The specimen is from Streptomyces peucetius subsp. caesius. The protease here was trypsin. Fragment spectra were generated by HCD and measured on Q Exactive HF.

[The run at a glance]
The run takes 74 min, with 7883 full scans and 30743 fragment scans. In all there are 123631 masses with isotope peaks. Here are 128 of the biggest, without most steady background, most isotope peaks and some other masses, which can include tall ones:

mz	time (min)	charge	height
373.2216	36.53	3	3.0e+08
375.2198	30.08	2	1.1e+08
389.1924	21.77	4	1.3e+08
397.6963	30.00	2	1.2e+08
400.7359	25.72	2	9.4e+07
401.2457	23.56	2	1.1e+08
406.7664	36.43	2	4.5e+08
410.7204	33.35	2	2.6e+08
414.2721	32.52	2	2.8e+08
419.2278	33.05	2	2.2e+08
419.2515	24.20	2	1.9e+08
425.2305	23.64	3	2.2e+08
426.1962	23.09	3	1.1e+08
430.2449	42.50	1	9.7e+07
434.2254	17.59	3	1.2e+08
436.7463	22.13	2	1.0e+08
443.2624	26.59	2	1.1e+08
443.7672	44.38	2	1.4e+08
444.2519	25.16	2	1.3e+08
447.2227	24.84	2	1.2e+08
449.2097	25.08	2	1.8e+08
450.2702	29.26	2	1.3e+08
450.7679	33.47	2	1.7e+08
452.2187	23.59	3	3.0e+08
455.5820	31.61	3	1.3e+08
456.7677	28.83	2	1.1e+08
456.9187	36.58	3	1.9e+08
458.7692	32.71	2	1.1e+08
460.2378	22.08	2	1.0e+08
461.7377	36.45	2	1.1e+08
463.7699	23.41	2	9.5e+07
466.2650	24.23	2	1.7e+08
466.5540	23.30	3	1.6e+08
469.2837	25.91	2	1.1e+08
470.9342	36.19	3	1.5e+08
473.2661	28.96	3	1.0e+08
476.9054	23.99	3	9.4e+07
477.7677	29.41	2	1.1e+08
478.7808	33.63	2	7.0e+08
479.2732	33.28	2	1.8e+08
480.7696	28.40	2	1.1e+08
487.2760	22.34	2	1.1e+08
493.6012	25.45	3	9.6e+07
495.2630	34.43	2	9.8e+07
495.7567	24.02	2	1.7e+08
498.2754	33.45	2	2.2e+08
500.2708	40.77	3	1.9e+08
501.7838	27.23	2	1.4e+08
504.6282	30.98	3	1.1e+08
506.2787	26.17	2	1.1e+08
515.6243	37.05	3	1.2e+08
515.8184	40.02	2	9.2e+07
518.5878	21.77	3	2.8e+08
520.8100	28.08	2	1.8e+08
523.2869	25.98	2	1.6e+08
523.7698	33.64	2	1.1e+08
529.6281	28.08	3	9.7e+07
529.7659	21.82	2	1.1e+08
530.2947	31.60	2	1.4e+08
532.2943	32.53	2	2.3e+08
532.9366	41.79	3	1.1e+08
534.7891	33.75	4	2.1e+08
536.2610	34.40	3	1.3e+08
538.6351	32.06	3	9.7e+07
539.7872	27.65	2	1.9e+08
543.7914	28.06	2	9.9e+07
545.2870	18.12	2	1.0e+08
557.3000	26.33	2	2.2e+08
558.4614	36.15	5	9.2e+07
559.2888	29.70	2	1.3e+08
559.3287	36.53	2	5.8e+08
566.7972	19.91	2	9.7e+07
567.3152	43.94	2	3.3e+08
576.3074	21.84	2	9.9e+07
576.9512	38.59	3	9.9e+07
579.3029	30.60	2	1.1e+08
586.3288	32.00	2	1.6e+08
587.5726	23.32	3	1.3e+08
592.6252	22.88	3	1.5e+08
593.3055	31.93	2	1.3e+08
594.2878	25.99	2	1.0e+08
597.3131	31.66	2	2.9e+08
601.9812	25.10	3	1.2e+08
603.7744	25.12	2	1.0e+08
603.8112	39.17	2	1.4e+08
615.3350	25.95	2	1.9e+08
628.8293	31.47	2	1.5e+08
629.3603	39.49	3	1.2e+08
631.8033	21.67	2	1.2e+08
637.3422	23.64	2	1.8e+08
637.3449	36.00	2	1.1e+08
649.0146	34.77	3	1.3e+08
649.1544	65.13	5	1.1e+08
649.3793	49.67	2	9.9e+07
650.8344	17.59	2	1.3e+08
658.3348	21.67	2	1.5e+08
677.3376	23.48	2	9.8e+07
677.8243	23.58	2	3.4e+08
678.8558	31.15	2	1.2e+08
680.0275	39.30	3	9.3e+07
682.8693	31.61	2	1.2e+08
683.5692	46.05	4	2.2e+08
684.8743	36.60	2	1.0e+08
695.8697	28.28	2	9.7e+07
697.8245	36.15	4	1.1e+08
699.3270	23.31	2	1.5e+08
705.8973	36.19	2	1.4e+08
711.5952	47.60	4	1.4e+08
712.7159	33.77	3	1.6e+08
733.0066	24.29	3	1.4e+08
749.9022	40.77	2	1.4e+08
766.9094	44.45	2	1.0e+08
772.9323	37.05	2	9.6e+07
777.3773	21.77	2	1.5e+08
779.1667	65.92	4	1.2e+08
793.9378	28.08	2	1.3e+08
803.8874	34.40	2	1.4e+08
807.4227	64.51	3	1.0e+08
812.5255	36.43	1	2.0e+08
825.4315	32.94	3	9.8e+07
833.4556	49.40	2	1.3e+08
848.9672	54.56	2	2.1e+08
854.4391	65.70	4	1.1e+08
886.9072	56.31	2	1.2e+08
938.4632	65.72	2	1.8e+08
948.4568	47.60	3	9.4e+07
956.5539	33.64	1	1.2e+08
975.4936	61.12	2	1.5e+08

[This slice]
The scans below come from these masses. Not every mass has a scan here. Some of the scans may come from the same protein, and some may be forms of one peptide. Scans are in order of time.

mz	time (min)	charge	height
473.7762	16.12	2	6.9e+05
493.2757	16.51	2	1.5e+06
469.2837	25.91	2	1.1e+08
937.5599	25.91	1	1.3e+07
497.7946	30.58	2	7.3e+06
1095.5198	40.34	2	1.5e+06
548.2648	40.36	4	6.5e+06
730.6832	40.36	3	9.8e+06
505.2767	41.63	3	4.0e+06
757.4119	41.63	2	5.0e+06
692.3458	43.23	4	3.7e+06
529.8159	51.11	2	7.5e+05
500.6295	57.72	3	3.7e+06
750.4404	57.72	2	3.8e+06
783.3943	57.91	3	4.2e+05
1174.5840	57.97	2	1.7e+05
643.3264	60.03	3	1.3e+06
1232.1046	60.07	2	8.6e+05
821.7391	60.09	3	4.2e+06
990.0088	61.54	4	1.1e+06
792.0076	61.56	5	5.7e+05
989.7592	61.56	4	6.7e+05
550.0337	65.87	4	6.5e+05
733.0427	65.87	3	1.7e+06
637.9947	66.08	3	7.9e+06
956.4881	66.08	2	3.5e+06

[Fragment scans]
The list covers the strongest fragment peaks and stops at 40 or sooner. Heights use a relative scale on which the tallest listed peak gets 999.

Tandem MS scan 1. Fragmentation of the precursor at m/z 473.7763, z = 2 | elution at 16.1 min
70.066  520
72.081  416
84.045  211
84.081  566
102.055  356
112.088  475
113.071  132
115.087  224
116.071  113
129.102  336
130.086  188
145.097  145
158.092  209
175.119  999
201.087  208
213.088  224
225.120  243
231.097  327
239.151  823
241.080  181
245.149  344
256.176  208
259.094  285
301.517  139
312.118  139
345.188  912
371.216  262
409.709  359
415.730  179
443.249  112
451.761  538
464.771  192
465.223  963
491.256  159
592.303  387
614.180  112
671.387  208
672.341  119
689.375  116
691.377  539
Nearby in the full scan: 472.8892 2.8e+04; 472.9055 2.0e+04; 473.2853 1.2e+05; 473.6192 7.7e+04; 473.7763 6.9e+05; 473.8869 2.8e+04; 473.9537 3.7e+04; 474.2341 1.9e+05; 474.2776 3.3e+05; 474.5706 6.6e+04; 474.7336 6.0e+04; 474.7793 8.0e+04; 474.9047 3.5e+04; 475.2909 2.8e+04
Interpreted peaks: {"y1 +R": 175.119, "y5": 491.256, "y6 +T": 592.303, "y7 +V": 691.377, "b2 +VR": 256.176, "b7": 671.387, "y1-NH3": 158.092, "y8-NH3++": 415.730, "b2-NH3": 239.151, "prec-H2O++": 464.771, "imm(V)": 72.081, "imm(R-NH3)": 112.088}
Leading candidate: VRVTGTGTR (near certain, 99%)

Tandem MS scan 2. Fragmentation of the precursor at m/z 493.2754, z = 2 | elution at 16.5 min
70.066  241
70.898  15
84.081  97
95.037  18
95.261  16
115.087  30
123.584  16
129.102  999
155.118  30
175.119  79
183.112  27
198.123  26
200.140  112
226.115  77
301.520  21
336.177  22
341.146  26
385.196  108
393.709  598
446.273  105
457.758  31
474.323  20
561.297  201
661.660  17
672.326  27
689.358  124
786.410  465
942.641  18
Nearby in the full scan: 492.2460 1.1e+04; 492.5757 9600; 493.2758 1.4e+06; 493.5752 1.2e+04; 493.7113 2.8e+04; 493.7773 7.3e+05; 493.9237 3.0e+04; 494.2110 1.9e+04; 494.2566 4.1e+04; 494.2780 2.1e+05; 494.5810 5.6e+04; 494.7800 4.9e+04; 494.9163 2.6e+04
Interpreted peaks: {"y1 +R": 175.119, "y4 +ASI": 446.273, "y5 +D": 561.297, "y6 +Q": 689.358, "y7 +P": 786.410, "y7++": 393.709, "y8++ +K": 457.758, "b2 +AK": 200.140, "y6-NH3": 672.326, "y6-H2O++": 336.177, "y7-NH3++": 385.196, "b2-NH3": 183.112, "int(PQD)": 341.146, "imm(P)": 70.066, "imm(K-NH3)": 84.081}
Leading candidate: AKPQDASIR (near certain, 99%)

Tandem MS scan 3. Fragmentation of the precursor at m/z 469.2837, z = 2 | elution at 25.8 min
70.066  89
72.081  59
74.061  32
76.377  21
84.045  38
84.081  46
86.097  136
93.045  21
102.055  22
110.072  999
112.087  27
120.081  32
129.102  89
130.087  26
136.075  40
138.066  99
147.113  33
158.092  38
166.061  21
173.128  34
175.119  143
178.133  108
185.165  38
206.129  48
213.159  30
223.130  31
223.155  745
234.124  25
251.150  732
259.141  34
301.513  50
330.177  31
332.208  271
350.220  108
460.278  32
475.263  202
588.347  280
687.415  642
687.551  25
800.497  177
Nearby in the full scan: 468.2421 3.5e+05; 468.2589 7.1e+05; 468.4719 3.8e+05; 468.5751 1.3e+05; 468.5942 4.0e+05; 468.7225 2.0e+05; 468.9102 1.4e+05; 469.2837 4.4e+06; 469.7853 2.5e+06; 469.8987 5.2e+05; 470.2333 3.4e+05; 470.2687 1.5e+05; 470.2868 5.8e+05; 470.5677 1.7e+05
Interpreted peaks: {"y1 +R": 175.119, "y5": 475.263, "y6 +L": 588.347, "y7 +V": 687.415, "y8 +L": 800.497, "b2 +HL": 251.150, "b3 +V": 350.220, "y1-NH3": 158.092, "y2-NH3": 259.141, "y3-NH3": 330.177, "b3-H2O": 332.208, "a2": 223.155, "prec-H2O++": 460.278, "int(LV-CO)": 185.165, "int(LV)": 213.159, "imm(V)": 72.081, "imm(T)": 74.061, "imm(L/I)": 86.097, "imm(H)": 110.072, "imm(R-NH3)": 112.087}
Leading candidate: HLVLGAATR (near certain, 99%)

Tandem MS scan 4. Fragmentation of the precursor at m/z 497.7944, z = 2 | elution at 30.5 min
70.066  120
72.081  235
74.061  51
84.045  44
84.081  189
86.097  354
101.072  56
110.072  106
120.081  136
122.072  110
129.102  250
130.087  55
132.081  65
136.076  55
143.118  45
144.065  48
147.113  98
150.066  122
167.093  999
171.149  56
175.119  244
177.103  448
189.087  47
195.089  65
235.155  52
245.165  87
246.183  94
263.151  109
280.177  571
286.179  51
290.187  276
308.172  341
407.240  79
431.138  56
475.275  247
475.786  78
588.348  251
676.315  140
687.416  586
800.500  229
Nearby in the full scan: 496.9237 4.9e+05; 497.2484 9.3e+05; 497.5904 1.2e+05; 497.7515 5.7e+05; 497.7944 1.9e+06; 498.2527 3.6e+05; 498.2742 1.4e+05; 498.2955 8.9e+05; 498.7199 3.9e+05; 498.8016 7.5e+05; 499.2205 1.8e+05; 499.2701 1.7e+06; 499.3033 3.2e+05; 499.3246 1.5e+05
Compared with scan 3, this peptide measures about 57.02 Da heavier. Shared peaks include that scan's y1, y6, y7 and y8. Shifted by that mass: that scan's b2 to 308.172, b3 to 407.240.
Interpreted peaks: {"y1 +R": 175.119, "y6": 588.348, "y7 +V": 687.416, "y8 +L": 800.500, "b2 +H[+57.0215]L": 308.172, "b3 +V": 407.240, "a1": 167.093, "a2": 280.177, "imm(V)": 72.081, "imm(T)": 74.061, "imm(L/I)": 86.097, "imm(H)": 110.072}
Leading candidate: H[+57.0215]LVLGAATR (toss-up, 60%); [+57.0215]-HLVLGAATR (long shot, 30%)

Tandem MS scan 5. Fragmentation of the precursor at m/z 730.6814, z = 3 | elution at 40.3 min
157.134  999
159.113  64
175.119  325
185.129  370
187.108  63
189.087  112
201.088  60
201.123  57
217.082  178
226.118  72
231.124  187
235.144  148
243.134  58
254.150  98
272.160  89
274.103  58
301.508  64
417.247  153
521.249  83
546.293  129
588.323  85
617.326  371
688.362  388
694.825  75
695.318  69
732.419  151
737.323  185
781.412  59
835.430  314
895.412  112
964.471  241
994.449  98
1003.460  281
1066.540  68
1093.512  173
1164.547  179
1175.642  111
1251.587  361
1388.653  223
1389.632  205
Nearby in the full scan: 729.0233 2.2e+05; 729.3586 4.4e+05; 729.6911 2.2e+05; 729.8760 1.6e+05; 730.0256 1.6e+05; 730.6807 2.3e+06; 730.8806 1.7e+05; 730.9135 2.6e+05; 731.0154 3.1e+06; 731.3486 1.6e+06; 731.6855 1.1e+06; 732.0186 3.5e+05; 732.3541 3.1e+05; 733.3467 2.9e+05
Interpreted peaks: {"y1 +R": 175.119, "y3 +LE": 417.247, "y4 +E": 546.293, "y5 +A": 617.326, "y6 +A": 688.362, "y7 +F": 835.430, "y8 +E": 964.471, "y9 +E": 1093.512, "y10 +A": 1164.547, "y11 +S": 1251.587, "y12 +H": 1388.653, "y12++": 694.825, "y16++": 895.412, "y18++ +SE": 1003.460, "b2 +AL": 185.129, "b3 +S": 272.160, "y18-H2O++": 994.449, "b3-H2O": 254.150, "a2": 157.134, "int(SE-CO)": 189.087, "int(AE)": 201.088, "int(LS)": 201.123, "int(SE)": 217.082, "int(EL)": 243.134, "int(SEG)": 274.103}
Leading candidate: ALSEGTDKHSAEEFAAELER (near certain, 99%)

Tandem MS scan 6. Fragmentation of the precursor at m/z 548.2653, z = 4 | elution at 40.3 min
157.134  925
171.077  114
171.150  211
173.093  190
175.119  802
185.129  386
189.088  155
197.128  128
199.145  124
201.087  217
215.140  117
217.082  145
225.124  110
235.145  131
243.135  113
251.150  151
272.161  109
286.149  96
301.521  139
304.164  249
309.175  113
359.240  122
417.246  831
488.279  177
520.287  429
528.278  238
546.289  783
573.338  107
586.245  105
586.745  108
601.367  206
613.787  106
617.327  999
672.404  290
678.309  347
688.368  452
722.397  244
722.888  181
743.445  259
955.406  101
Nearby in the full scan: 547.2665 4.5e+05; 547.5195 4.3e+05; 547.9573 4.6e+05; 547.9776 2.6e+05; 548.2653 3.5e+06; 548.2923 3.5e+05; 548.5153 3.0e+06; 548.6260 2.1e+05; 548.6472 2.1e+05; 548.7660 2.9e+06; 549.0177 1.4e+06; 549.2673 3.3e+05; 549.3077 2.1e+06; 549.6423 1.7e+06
Same neutral mass as scan 5, in a different charge state and at about the same time. The peaks in common include that scan's b2, b3, y1, y3, y4, y5 and y6.
Interpreted peaks: {"y1 +R": 175.119, "y2 +E": 304.164, "y3 +L": 417.246, "y4 +E": 546.289, "y5 +A": 617.327, "y6 +A": 688.368, "b2 +AL": 185.129, "b3 +S": 272.161, "b12++": 613.787, "b13++ +E": 678.309, "y2-H2O": 286.149, "y4-H2O": 528.278, "a2": 157.134, "int(AE-CO)": 173.093, "int(SE-CO)": 189.088, "int(AE)": 201.087, "int(EL-CO)": 215.140, "int(SE)": 217.082, "int(EL-H2O)": 225.124, "int(EL)": 243.135}
Leading candidate: ALSEGTDKHSAEEFAAELER (near certain, 99%)

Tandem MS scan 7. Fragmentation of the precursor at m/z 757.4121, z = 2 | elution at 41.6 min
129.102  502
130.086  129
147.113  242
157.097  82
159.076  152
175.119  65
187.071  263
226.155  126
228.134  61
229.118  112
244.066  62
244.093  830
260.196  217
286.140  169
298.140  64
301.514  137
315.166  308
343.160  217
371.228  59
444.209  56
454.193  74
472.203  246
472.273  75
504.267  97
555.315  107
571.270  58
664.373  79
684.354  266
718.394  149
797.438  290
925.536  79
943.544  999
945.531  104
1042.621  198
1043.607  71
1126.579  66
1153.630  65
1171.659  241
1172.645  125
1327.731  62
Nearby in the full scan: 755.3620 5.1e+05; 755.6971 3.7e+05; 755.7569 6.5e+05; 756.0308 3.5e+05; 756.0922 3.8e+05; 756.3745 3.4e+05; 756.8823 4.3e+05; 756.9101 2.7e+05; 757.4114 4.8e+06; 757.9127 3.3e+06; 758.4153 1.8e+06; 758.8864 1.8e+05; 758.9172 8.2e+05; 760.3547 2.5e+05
Interpreted peaks: {"y1 +K": 147.113, "y2 +L": 260.196, "y4 +DE": 504.267, "y6 +TI": 718.394, "y8 +PK": 943.544, "y8++": 472.273, "y9 +V": 1042.621, "y10 +E": 1171.659, "y12 +GV": 1327.731, "y12++": 664.373, "b2 +DA": 187.071, "b3 +G": 244.093, "b4 +V": 343.160, "b5 +E": 472.203, "b6 +V": 571.270, "b13++": 684.354, "y1-H2O": 129.102, "y1-NH3": 130.086, "y3-H2O": 371.228, "y8-H2O": 925.536, "y10-H2O": 1153.630, "b5-H2O": 454.193, "a2": 159.076, "a4": 315.166, "a5": 444.209, "int(GV)": 157.097, "int(PK)": 226.155, "int(AGV)": 228.134, "int(VE)": 229.118, "int(GVE)": 286.140, "int(PKTID)": 555.315}
Leading candidate: DAGVEVPKTIDELK (near certain, 99%)

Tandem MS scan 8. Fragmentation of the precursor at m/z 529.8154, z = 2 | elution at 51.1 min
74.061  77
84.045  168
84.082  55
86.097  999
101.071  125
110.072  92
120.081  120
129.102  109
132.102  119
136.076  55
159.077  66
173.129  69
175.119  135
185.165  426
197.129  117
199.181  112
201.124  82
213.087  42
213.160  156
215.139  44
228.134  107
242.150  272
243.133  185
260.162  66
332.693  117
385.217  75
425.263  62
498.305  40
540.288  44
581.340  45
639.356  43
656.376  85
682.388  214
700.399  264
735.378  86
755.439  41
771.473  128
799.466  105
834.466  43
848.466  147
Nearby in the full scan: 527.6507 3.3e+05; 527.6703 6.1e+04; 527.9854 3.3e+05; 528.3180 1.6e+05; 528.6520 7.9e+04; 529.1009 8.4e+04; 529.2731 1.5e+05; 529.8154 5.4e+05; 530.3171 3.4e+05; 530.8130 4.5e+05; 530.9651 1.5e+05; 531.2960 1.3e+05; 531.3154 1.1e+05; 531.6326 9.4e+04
Interpreted peaks: {"y1 +L": 132.102, "y2 +Q": 260.162, "b3 +RLD": 385.217, "b4 +L": 498.305, "b6 +TT": 700.399, "b7 +V": 799.466, "y2-H2O": 242.150, "y2-NH3": 243.133, "b5-H2O": 581.340, "b6-H2O": 682.388, "a7": 771.473, "imm(T)": 74.061, "imm(Q-NH3)": 84.045, "imm(L/I)": 86.097, "imm(Q)": 101.071}
Leading candidate: RLDLTTVQL (near certain, 99%)

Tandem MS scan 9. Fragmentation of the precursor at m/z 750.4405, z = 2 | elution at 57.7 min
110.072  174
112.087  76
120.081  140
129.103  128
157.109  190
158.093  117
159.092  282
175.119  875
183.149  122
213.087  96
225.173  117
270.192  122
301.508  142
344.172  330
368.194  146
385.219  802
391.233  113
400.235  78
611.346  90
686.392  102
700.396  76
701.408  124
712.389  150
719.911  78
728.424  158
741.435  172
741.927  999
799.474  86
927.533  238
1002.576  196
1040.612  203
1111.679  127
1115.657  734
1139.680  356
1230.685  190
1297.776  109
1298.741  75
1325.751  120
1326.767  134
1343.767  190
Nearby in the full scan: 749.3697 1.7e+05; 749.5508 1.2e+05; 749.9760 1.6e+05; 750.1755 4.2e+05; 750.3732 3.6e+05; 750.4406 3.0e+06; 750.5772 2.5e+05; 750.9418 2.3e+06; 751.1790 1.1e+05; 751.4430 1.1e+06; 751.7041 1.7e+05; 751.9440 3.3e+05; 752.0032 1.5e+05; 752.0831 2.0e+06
Against scan 8, the neutral mass is about 441.25 Da heavier. Recurring here: scan 8's b3, b6 and b7. Moved by the same mass: that scan's y2 to 701.408 (y5 here).
Interpreted peaks: {"y1 +R": 175.119, "y5": 701.408, "y8 +TTV": 1002.576, "y9 +L": 1115.657, "y10 +D": 1230.685, "y11 +L": 1343.767, "b2 +RL": 270.192, "b3 +D": 385.219, "b6 +LTT": 700.396, "b7 +V": 799.474, "b7++": 400.235, "b8 +Q": 927.533, "b9 +L": 1040.612, "b10 +V": 1139.680, "b11 +W": 1325.751, "y1-H2O": 157.109, "y1-NH3": 158.093, "y2-NH3": 344.172, "b3-NH3": 368.194, "b7-H2O++": 391.233, "a10": 1111.679, "prec-H2O++": 741.435, "prec-NH3++": 741.927, "imm(R-NH3)": 112.087, "imm(W)": 159.092}
Leading candidate: RLDLTTVQLVWR (near certain, 99%)

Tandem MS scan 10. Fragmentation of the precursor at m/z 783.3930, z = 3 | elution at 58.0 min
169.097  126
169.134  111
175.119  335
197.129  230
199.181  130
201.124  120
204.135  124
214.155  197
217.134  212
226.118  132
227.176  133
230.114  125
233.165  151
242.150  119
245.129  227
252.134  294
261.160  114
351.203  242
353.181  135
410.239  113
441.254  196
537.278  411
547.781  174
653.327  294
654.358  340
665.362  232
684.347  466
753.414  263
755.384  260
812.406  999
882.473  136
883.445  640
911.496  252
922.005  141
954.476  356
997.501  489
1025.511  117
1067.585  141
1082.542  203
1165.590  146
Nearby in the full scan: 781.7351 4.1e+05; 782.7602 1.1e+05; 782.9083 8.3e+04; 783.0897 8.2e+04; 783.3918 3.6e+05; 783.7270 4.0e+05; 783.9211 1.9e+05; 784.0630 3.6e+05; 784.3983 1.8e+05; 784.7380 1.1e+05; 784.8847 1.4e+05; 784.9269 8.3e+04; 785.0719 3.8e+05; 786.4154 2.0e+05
Interpreted peaks: {"y1 +R": 175.119, "y5": 537.278, "y6 +F": 684.347, "y7 +A": 755.384, "y8 +G": 812.406, "y9 +A": 883.445, "y10 +A": 954.476, "y11 +A": 1025.511, "y12 +G": 1082.542, "b2 +PF": 245.129, "b4 +PV": 441.254, "b7 +GGV": 654.358, "b9 +VE": 882.473, "b10 +D": 997.501, "b12 +PA": 1165.590, "a2": 217.134, "int(PA)": 169.097, "int(PV-CO)": 169.134, "int(PV)": 197.129, "int(ATG)": 230.114, "int(PVGGV)": 410.239}
Leading candidate: PFPVGGVVEDPATGAAAGAFGAYAR (near certain, 99%)

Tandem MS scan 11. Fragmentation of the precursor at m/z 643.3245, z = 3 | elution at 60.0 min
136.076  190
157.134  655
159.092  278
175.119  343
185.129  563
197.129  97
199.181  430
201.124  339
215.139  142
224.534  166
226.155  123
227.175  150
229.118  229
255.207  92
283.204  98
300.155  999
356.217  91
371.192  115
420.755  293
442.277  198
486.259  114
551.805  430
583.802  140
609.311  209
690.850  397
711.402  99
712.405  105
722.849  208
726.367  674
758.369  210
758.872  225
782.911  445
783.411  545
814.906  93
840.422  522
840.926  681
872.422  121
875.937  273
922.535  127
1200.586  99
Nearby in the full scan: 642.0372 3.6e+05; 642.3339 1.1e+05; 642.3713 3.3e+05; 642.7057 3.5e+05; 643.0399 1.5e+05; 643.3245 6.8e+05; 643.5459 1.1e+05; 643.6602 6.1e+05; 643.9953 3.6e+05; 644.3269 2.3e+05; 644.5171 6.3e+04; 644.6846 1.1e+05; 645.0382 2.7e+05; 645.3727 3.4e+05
Interpreted peaks: {"y1 +R": 175.119, "y9++": 583.802, "y11++ +YD": 722.849, "y12++ +A": 758.369, "y13++ +L": 814.906, "y14++ +D": 872.422, "b2 +LA": 185.129, "b3 +D": 300.155, "y4-CH4SO": 442.277, "y9-CH4SO++": 551.805, "y11-CH4SO++": 690.850, "y12-CH4SO++": 726.367, "y13-CH4SO++": 782.911, "y14-CH4SO++": 840.422, "a2": 157.134, "int(ADLA)": 371.192, "imm(Y)": 136.076, "y12++ iso1": 758.872, "y13-CH4SO++ iso1": 783.411, "y14-CH4SO++ iso1": 840.926}
Leading candidate: LADLAYDFDRLEALM[+15.9949]R (very likely, 90%)

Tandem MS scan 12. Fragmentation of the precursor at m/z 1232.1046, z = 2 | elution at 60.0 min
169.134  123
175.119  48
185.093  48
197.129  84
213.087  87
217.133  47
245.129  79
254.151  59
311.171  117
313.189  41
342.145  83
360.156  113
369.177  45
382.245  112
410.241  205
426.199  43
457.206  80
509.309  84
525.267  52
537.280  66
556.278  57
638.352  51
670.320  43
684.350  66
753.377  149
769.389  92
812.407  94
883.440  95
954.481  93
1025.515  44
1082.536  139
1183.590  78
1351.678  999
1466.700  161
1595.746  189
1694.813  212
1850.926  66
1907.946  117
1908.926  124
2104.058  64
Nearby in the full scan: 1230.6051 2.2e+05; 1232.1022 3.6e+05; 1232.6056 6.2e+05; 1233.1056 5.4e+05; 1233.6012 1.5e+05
Compared with scan 10, this peptide measures about 115.04 Da heavier. Recurring here: that scan's y1, y5, y6, y8, y9, y10, y11 and y12. Shifted by that mass: that scan's b4 to 556.278 (b5 here), b7 to 769.389 (b8 here).
Interpreted peaks: {"y1 +R": 175.119, "y5": 537.280, "y6 +F": 684.350, "y8 +GA": 812.407, "y9 +A": 883.440, "y10 +A": 954.481, "y11 +A": 1025.515, "y12 +G": 1082.536, "y13 +T": 1183.590, "y15 +PA": 1351.678, "y16 +D": 1466.700, "y17 +E": 1595.746, "y18 +V": 1694.813, "y20 +GV": 1850.926, "y21 +G": 1907.946, "y23 +PV": 2104.058, "b2 +DP": 213.087, "b3 +F": 360.156, "b4 +P": 457.206, "b5 +V": 556.278, "b7 +GG": 670.320, "b8 +V": 769.389, "b3-H2O": 342.145, "b21-H2O": 1908.926, "a2": 185.093, "int(PV-CO)": 169.134, "int(PV)": 197.129, "int(PF-CO)": 217.133, "int(PF)": 245.129, "int(PVG)": 254.151, "int(PVGG)": 311.171, "int(VGGV)": 313.189, "int(PVGGV)": 410.241, "int(PVGGVV)": 509.309}
Leading candidate: DPFPVGGVVEDPATGAAAGAFGAYAR (near certain, 99%)

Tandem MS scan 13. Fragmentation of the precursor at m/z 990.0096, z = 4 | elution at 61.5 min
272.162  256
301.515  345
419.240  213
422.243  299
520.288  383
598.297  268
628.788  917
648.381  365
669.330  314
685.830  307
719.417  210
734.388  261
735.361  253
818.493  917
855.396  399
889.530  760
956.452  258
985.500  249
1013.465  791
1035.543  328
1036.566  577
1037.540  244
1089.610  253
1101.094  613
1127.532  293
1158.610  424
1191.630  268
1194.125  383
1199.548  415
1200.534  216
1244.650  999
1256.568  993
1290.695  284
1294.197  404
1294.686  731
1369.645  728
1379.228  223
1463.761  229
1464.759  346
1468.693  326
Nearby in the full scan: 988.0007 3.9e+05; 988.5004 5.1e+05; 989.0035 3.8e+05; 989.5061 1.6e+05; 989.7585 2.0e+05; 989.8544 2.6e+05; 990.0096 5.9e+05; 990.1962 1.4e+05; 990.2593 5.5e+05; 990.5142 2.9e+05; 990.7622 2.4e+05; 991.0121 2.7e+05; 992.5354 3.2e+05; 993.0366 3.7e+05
Interpreted peaks: {"y3 +PFR": 419.240, "y4 +T": 520.288, "y5 +K": 648.381, "y7 +GL": 818.493, "y8 +A": 889.530, "y19++": 1036.566, "y20++ +E": 1101.094, "y20+++": 734.388, "y21++ +D": 1158.610, "y22++ +A": 1194.125, "y23++ +T": 1244.650, "y24++ +V": 1294.197, "y26++ +GL": 1379.228, "b5": 598.297, "b6 +A": 669.330, "b8 +GE": 855.396, "b9 +T": 956.452, "b10 +G": 1013.465, "b11 +W": 1199.548, "b12 +G": 1256.568, "b12++": 628.788, "b13 +L": 1369.645, "y27-NH3++": 1463.761, "prec-NH3++++": 985.500, "int(VTA)": 272.162}
Leading candidate: RTNPEAGETGWGLVTADEPMRPGTTLESLAGLKTPFR with an M+1 precursor (near certain, 99%)

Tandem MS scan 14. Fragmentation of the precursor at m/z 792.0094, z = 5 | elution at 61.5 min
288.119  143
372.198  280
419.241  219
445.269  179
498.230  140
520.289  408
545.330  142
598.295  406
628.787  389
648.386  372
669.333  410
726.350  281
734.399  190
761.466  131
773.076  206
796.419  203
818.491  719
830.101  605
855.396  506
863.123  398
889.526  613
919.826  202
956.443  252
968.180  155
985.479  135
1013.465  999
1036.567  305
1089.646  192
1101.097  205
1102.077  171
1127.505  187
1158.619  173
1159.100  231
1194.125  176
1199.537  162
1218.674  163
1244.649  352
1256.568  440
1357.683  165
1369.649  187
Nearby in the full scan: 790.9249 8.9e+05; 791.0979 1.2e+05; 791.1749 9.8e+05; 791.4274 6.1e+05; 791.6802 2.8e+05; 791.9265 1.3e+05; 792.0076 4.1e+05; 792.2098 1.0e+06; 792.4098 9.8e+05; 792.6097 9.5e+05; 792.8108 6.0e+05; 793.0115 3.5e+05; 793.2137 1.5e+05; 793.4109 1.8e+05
Interpreted peaks: {"y3 +PFR": 419.241, "y4 +T": 520.289, "y5 +K": 648.386, "y6 +L": 761.466, "y7 +G": 818.491, "y8 +A": 889.526, "y8++": 445.269, "y10 +SL": 1089.646, "y10++": 545.330, "y11 +E": 1218.674, "y19++": 1036.567, "y20++ +E": 1101.097, "y20+++": 734.399, "y21++ +D": 1158.619, "y22++ +A": 1194.125, "y22+++": 796.419, "y23++ +T": 1244.649, "y23+++": 830.101, "y24+++ +V": 863.123, "y26+++ +GL": 919.826, "b3 +RTN": 372.198, "b5 +PE": 598.295, "b6 +A": 669.333, "b7 +G": 726.350, "b8 +E": 855.396, "b9 +T": 956.443, "b10 +G": 1013.465, "b11 +W": 1199.537, "b12 +G": 1256.568, "b12++": 628.787, "b13 +L": 1369.649, "b28+++": 985.479, "b10-H2O++": 498.230, "int(GET)": 288.119}
Leading candidate: RTNPEAGETGWGLVTADEPMRPGTTLESLAGLKTPFR (near certain, 99%)

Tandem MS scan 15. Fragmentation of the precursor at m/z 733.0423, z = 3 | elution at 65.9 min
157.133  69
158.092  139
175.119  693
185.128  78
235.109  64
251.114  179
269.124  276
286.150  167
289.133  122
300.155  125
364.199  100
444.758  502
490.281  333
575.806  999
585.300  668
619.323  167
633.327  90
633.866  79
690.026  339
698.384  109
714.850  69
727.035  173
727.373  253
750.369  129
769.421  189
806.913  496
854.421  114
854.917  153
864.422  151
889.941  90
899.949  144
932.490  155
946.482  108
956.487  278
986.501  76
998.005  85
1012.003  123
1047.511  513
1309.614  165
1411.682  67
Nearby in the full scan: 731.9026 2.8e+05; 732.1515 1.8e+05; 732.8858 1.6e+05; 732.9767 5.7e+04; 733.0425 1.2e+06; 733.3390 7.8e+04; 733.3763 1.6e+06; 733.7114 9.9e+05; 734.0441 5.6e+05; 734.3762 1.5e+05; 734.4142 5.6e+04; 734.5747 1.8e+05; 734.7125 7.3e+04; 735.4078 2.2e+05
Interpreted peaks: {"y1 +R": 175.119, "y4 +ALM": 490.281, "y5 +E": 619.323, "y7++ +RL": 444.758, "y9++ +FD": 575.806, "y11++ +YD": 714.850, "y12++ +A": 750.369, "y13++ +L": 806.913, "y14++ +D": 864.422, "y15++ +A": 899.949, "y16++ +L": 956.487, "y17+++ +R": 690.026, "b2 +ER": 286.150, "b5 +LAD": 585.300, "b6 +L": 698.384, "b7 +A": 769.421, "b8 +Y": 932.490, "b9 +D": 1047.511, "b11 +FD": 1309.614, "b14++ +RLE": 854.421, "b15++ +A": 889.941, "b16++ +L": 946.482, "b17++ +M": 1012.003, "y1-NH3": 158.092, "y2-NH3": 289.133, "y8-NH3": 986.501, "y11-NH3": 1411.682, "b2-NH3": 269.124, "prec-H2O+++": 727.035, "prec-NH3+++": 727.373, "int(LA-CO)": 157.133, "int(LA)": 185.128, "int(AY)": 235.109, "int(LAD)": 300.155, "b14++ iso1": 854.917}
Leading candidate: ERLADLAYDFDRLEALMR (near certain, 99%)

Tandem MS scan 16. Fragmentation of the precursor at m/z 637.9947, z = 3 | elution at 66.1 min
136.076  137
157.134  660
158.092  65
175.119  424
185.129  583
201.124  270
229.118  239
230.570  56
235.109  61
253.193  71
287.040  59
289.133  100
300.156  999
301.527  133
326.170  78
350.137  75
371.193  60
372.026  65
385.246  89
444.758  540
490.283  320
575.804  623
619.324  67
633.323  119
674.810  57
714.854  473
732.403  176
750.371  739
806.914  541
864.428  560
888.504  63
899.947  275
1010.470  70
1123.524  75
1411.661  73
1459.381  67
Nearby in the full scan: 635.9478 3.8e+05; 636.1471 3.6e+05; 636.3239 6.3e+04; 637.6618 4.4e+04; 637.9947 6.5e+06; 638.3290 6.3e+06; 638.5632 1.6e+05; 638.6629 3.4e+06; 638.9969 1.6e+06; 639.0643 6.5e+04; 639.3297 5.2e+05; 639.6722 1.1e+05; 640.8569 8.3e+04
Compared with scan 11, this peptide measures about 15.99 Da lighter. The peaks in common include scan 11's b2, b3 and y1. Shifted by that mass, divided by the ion's charge: scan 11's y9++ to 575.804, y11++ to 714.854, y12++ to 750.371, y13++ to 806.914, y14++ to 864.428.
Interpreted peaks: {"y1 +R": 175.119, "y4 +ALM": 490.283, "y5 +E": 619.324, "y6 +L": 732.403, "y7 +R": 888.504, "y7++": 444.758, "y9++ +FD": 575.804, "y10++ +D": 633.323, "y11++ +Y": 714.854, "y12++ +A": 750.371, "y13++ +L": 806.914, "y14++ +D": 864.428, "y15++ +A": 899.947, "b2 +LA": 185.129, "b3 +D": 300.156, "y1-NH3": 158.092, "y2-NH3": 289.133, "y11-NH3": 1411.661, "a2": 157.134, "int(DL-CO)": 201.124, "int(DL)": 229.118, "int(AY)": 235.109, "int(AYD)": 350.137, "int(ADLA)": 371.193, "imm(Y)": 136.076}
Leading candidate: LADLAYDFDRLEALMR (near certain, 99%)

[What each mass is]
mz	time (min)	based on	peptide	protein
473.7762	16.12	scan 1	VRVTGTGTR	PhzF family phenazine biosynthesis protein (A0ABY6IEA9)
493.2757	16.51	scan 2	AKPQDASIR	-
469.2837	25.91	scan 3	HLVLGAATR	PhzF family phenazine biosynthesis protein (A0ABY6IEA9)
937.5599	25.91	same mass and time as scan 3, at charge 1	HLVLGAATR	PhzF family phenazine biosynthesis protein (A0ABY6IEA9)
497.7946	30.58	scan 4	H[+57.0215]LVLGAATR (site uncertain)	PhzF family phenazine biosynthesis protein (A0ABY6IEA9)
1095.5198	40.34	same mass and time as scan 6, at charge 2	ALSEGTDKHSAEEFAAELER	-
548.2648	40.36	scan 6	ALSEGTDKHSAEEFAAELER	-
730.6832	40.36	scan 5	ALSEGTDKHSAEEFAAELER	-
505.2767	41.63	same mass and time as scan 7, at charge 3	DAGVEVPKTIDELK	-
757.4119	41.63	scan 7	DAGVEVPKTIDELK	-
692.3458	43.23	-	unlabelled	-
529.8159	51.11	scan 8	RLDLTTVQL	PhzF family phenazine biosynthesis protein (A0ABY6IEA9)
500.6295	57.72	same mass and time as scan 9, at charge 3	RLDLTTVQLVWR	PhzF family phenazine biosynthesis protein (A0ABY6IEA9)
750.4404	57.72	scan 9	RLDLTTVQLVWR	PhzF family phenazine biosynthesis protein (A0ABY6IEA9)
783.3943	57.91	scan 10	PFPVGGVVEDPATGAAAGAFGAYAR	PhzF family phenazine biosynthesis protein (A0ABY6IEA9)
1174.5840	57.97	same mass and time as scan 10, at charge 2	PFPVGGVVEDPATGAAAGAFGAYAR	PhzF family phenazine biosynthesis protein (A0ABY6IEA9)
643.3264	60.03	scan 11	LADLAYDFDRLEALM[+15.9949]R	PhzF family phenazine biosynthesis protein (A0ABY6IEA9)
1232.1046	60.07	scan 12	DPFPVGGVVEDPATGAAAGAFGAYAR	PhzF family phenazine biosynthesis protein (A0ABY6IEA9)
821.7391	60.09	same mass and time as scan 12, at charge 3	DPFPVGGVVEDPATGAAAGAFGAYAR	PhzF family phenazine biosynthesis protein (A0ABY6IEA9)
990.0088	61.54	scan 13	RTNPEAGETGWGLVTADEPMRPGTTLESLAGLKTPFR with an M+1 precursor	-
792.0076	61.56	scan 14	RTNPEAGETGWGLVTADEPMRPGTTLESLAGLKTPFR	-
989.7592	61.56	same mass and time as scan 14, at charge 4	RTNPEAGETGWGLVTADEPMRPGTTLESLAGLKTPFR	-
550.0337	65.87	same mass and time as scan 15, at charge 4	ERLADLAYDFDRLEALMR	PhzF family phenazine biosynthesis protein (A0ABY6IEA9)
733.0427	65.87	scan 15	ERLADLAYDFDRLEALMR	PhzF family phenazine biosynthesis protein (A0ABY6IEA9)
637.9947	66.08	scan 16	LADLAYDFDRLEALMR	PhzF family phenazine biosynthesis protein (A0ABY6IEA9)
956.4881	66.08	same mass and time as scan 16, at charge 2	LADLAYDFDRLEALMR	PhzF family phenazine biosynthesis protein (A0ABY6IEA9)

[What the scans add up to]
- Scans 1, 3, 4, 8, 9, 10, 11, 12, 15 and 16: 8 peptides of PhzF family phenazine biosynthesis protein (OGH68_30175, A0ABY6IEA9). These scans cover residues 169-207, 217-242 and 278-286 of its 288 residues.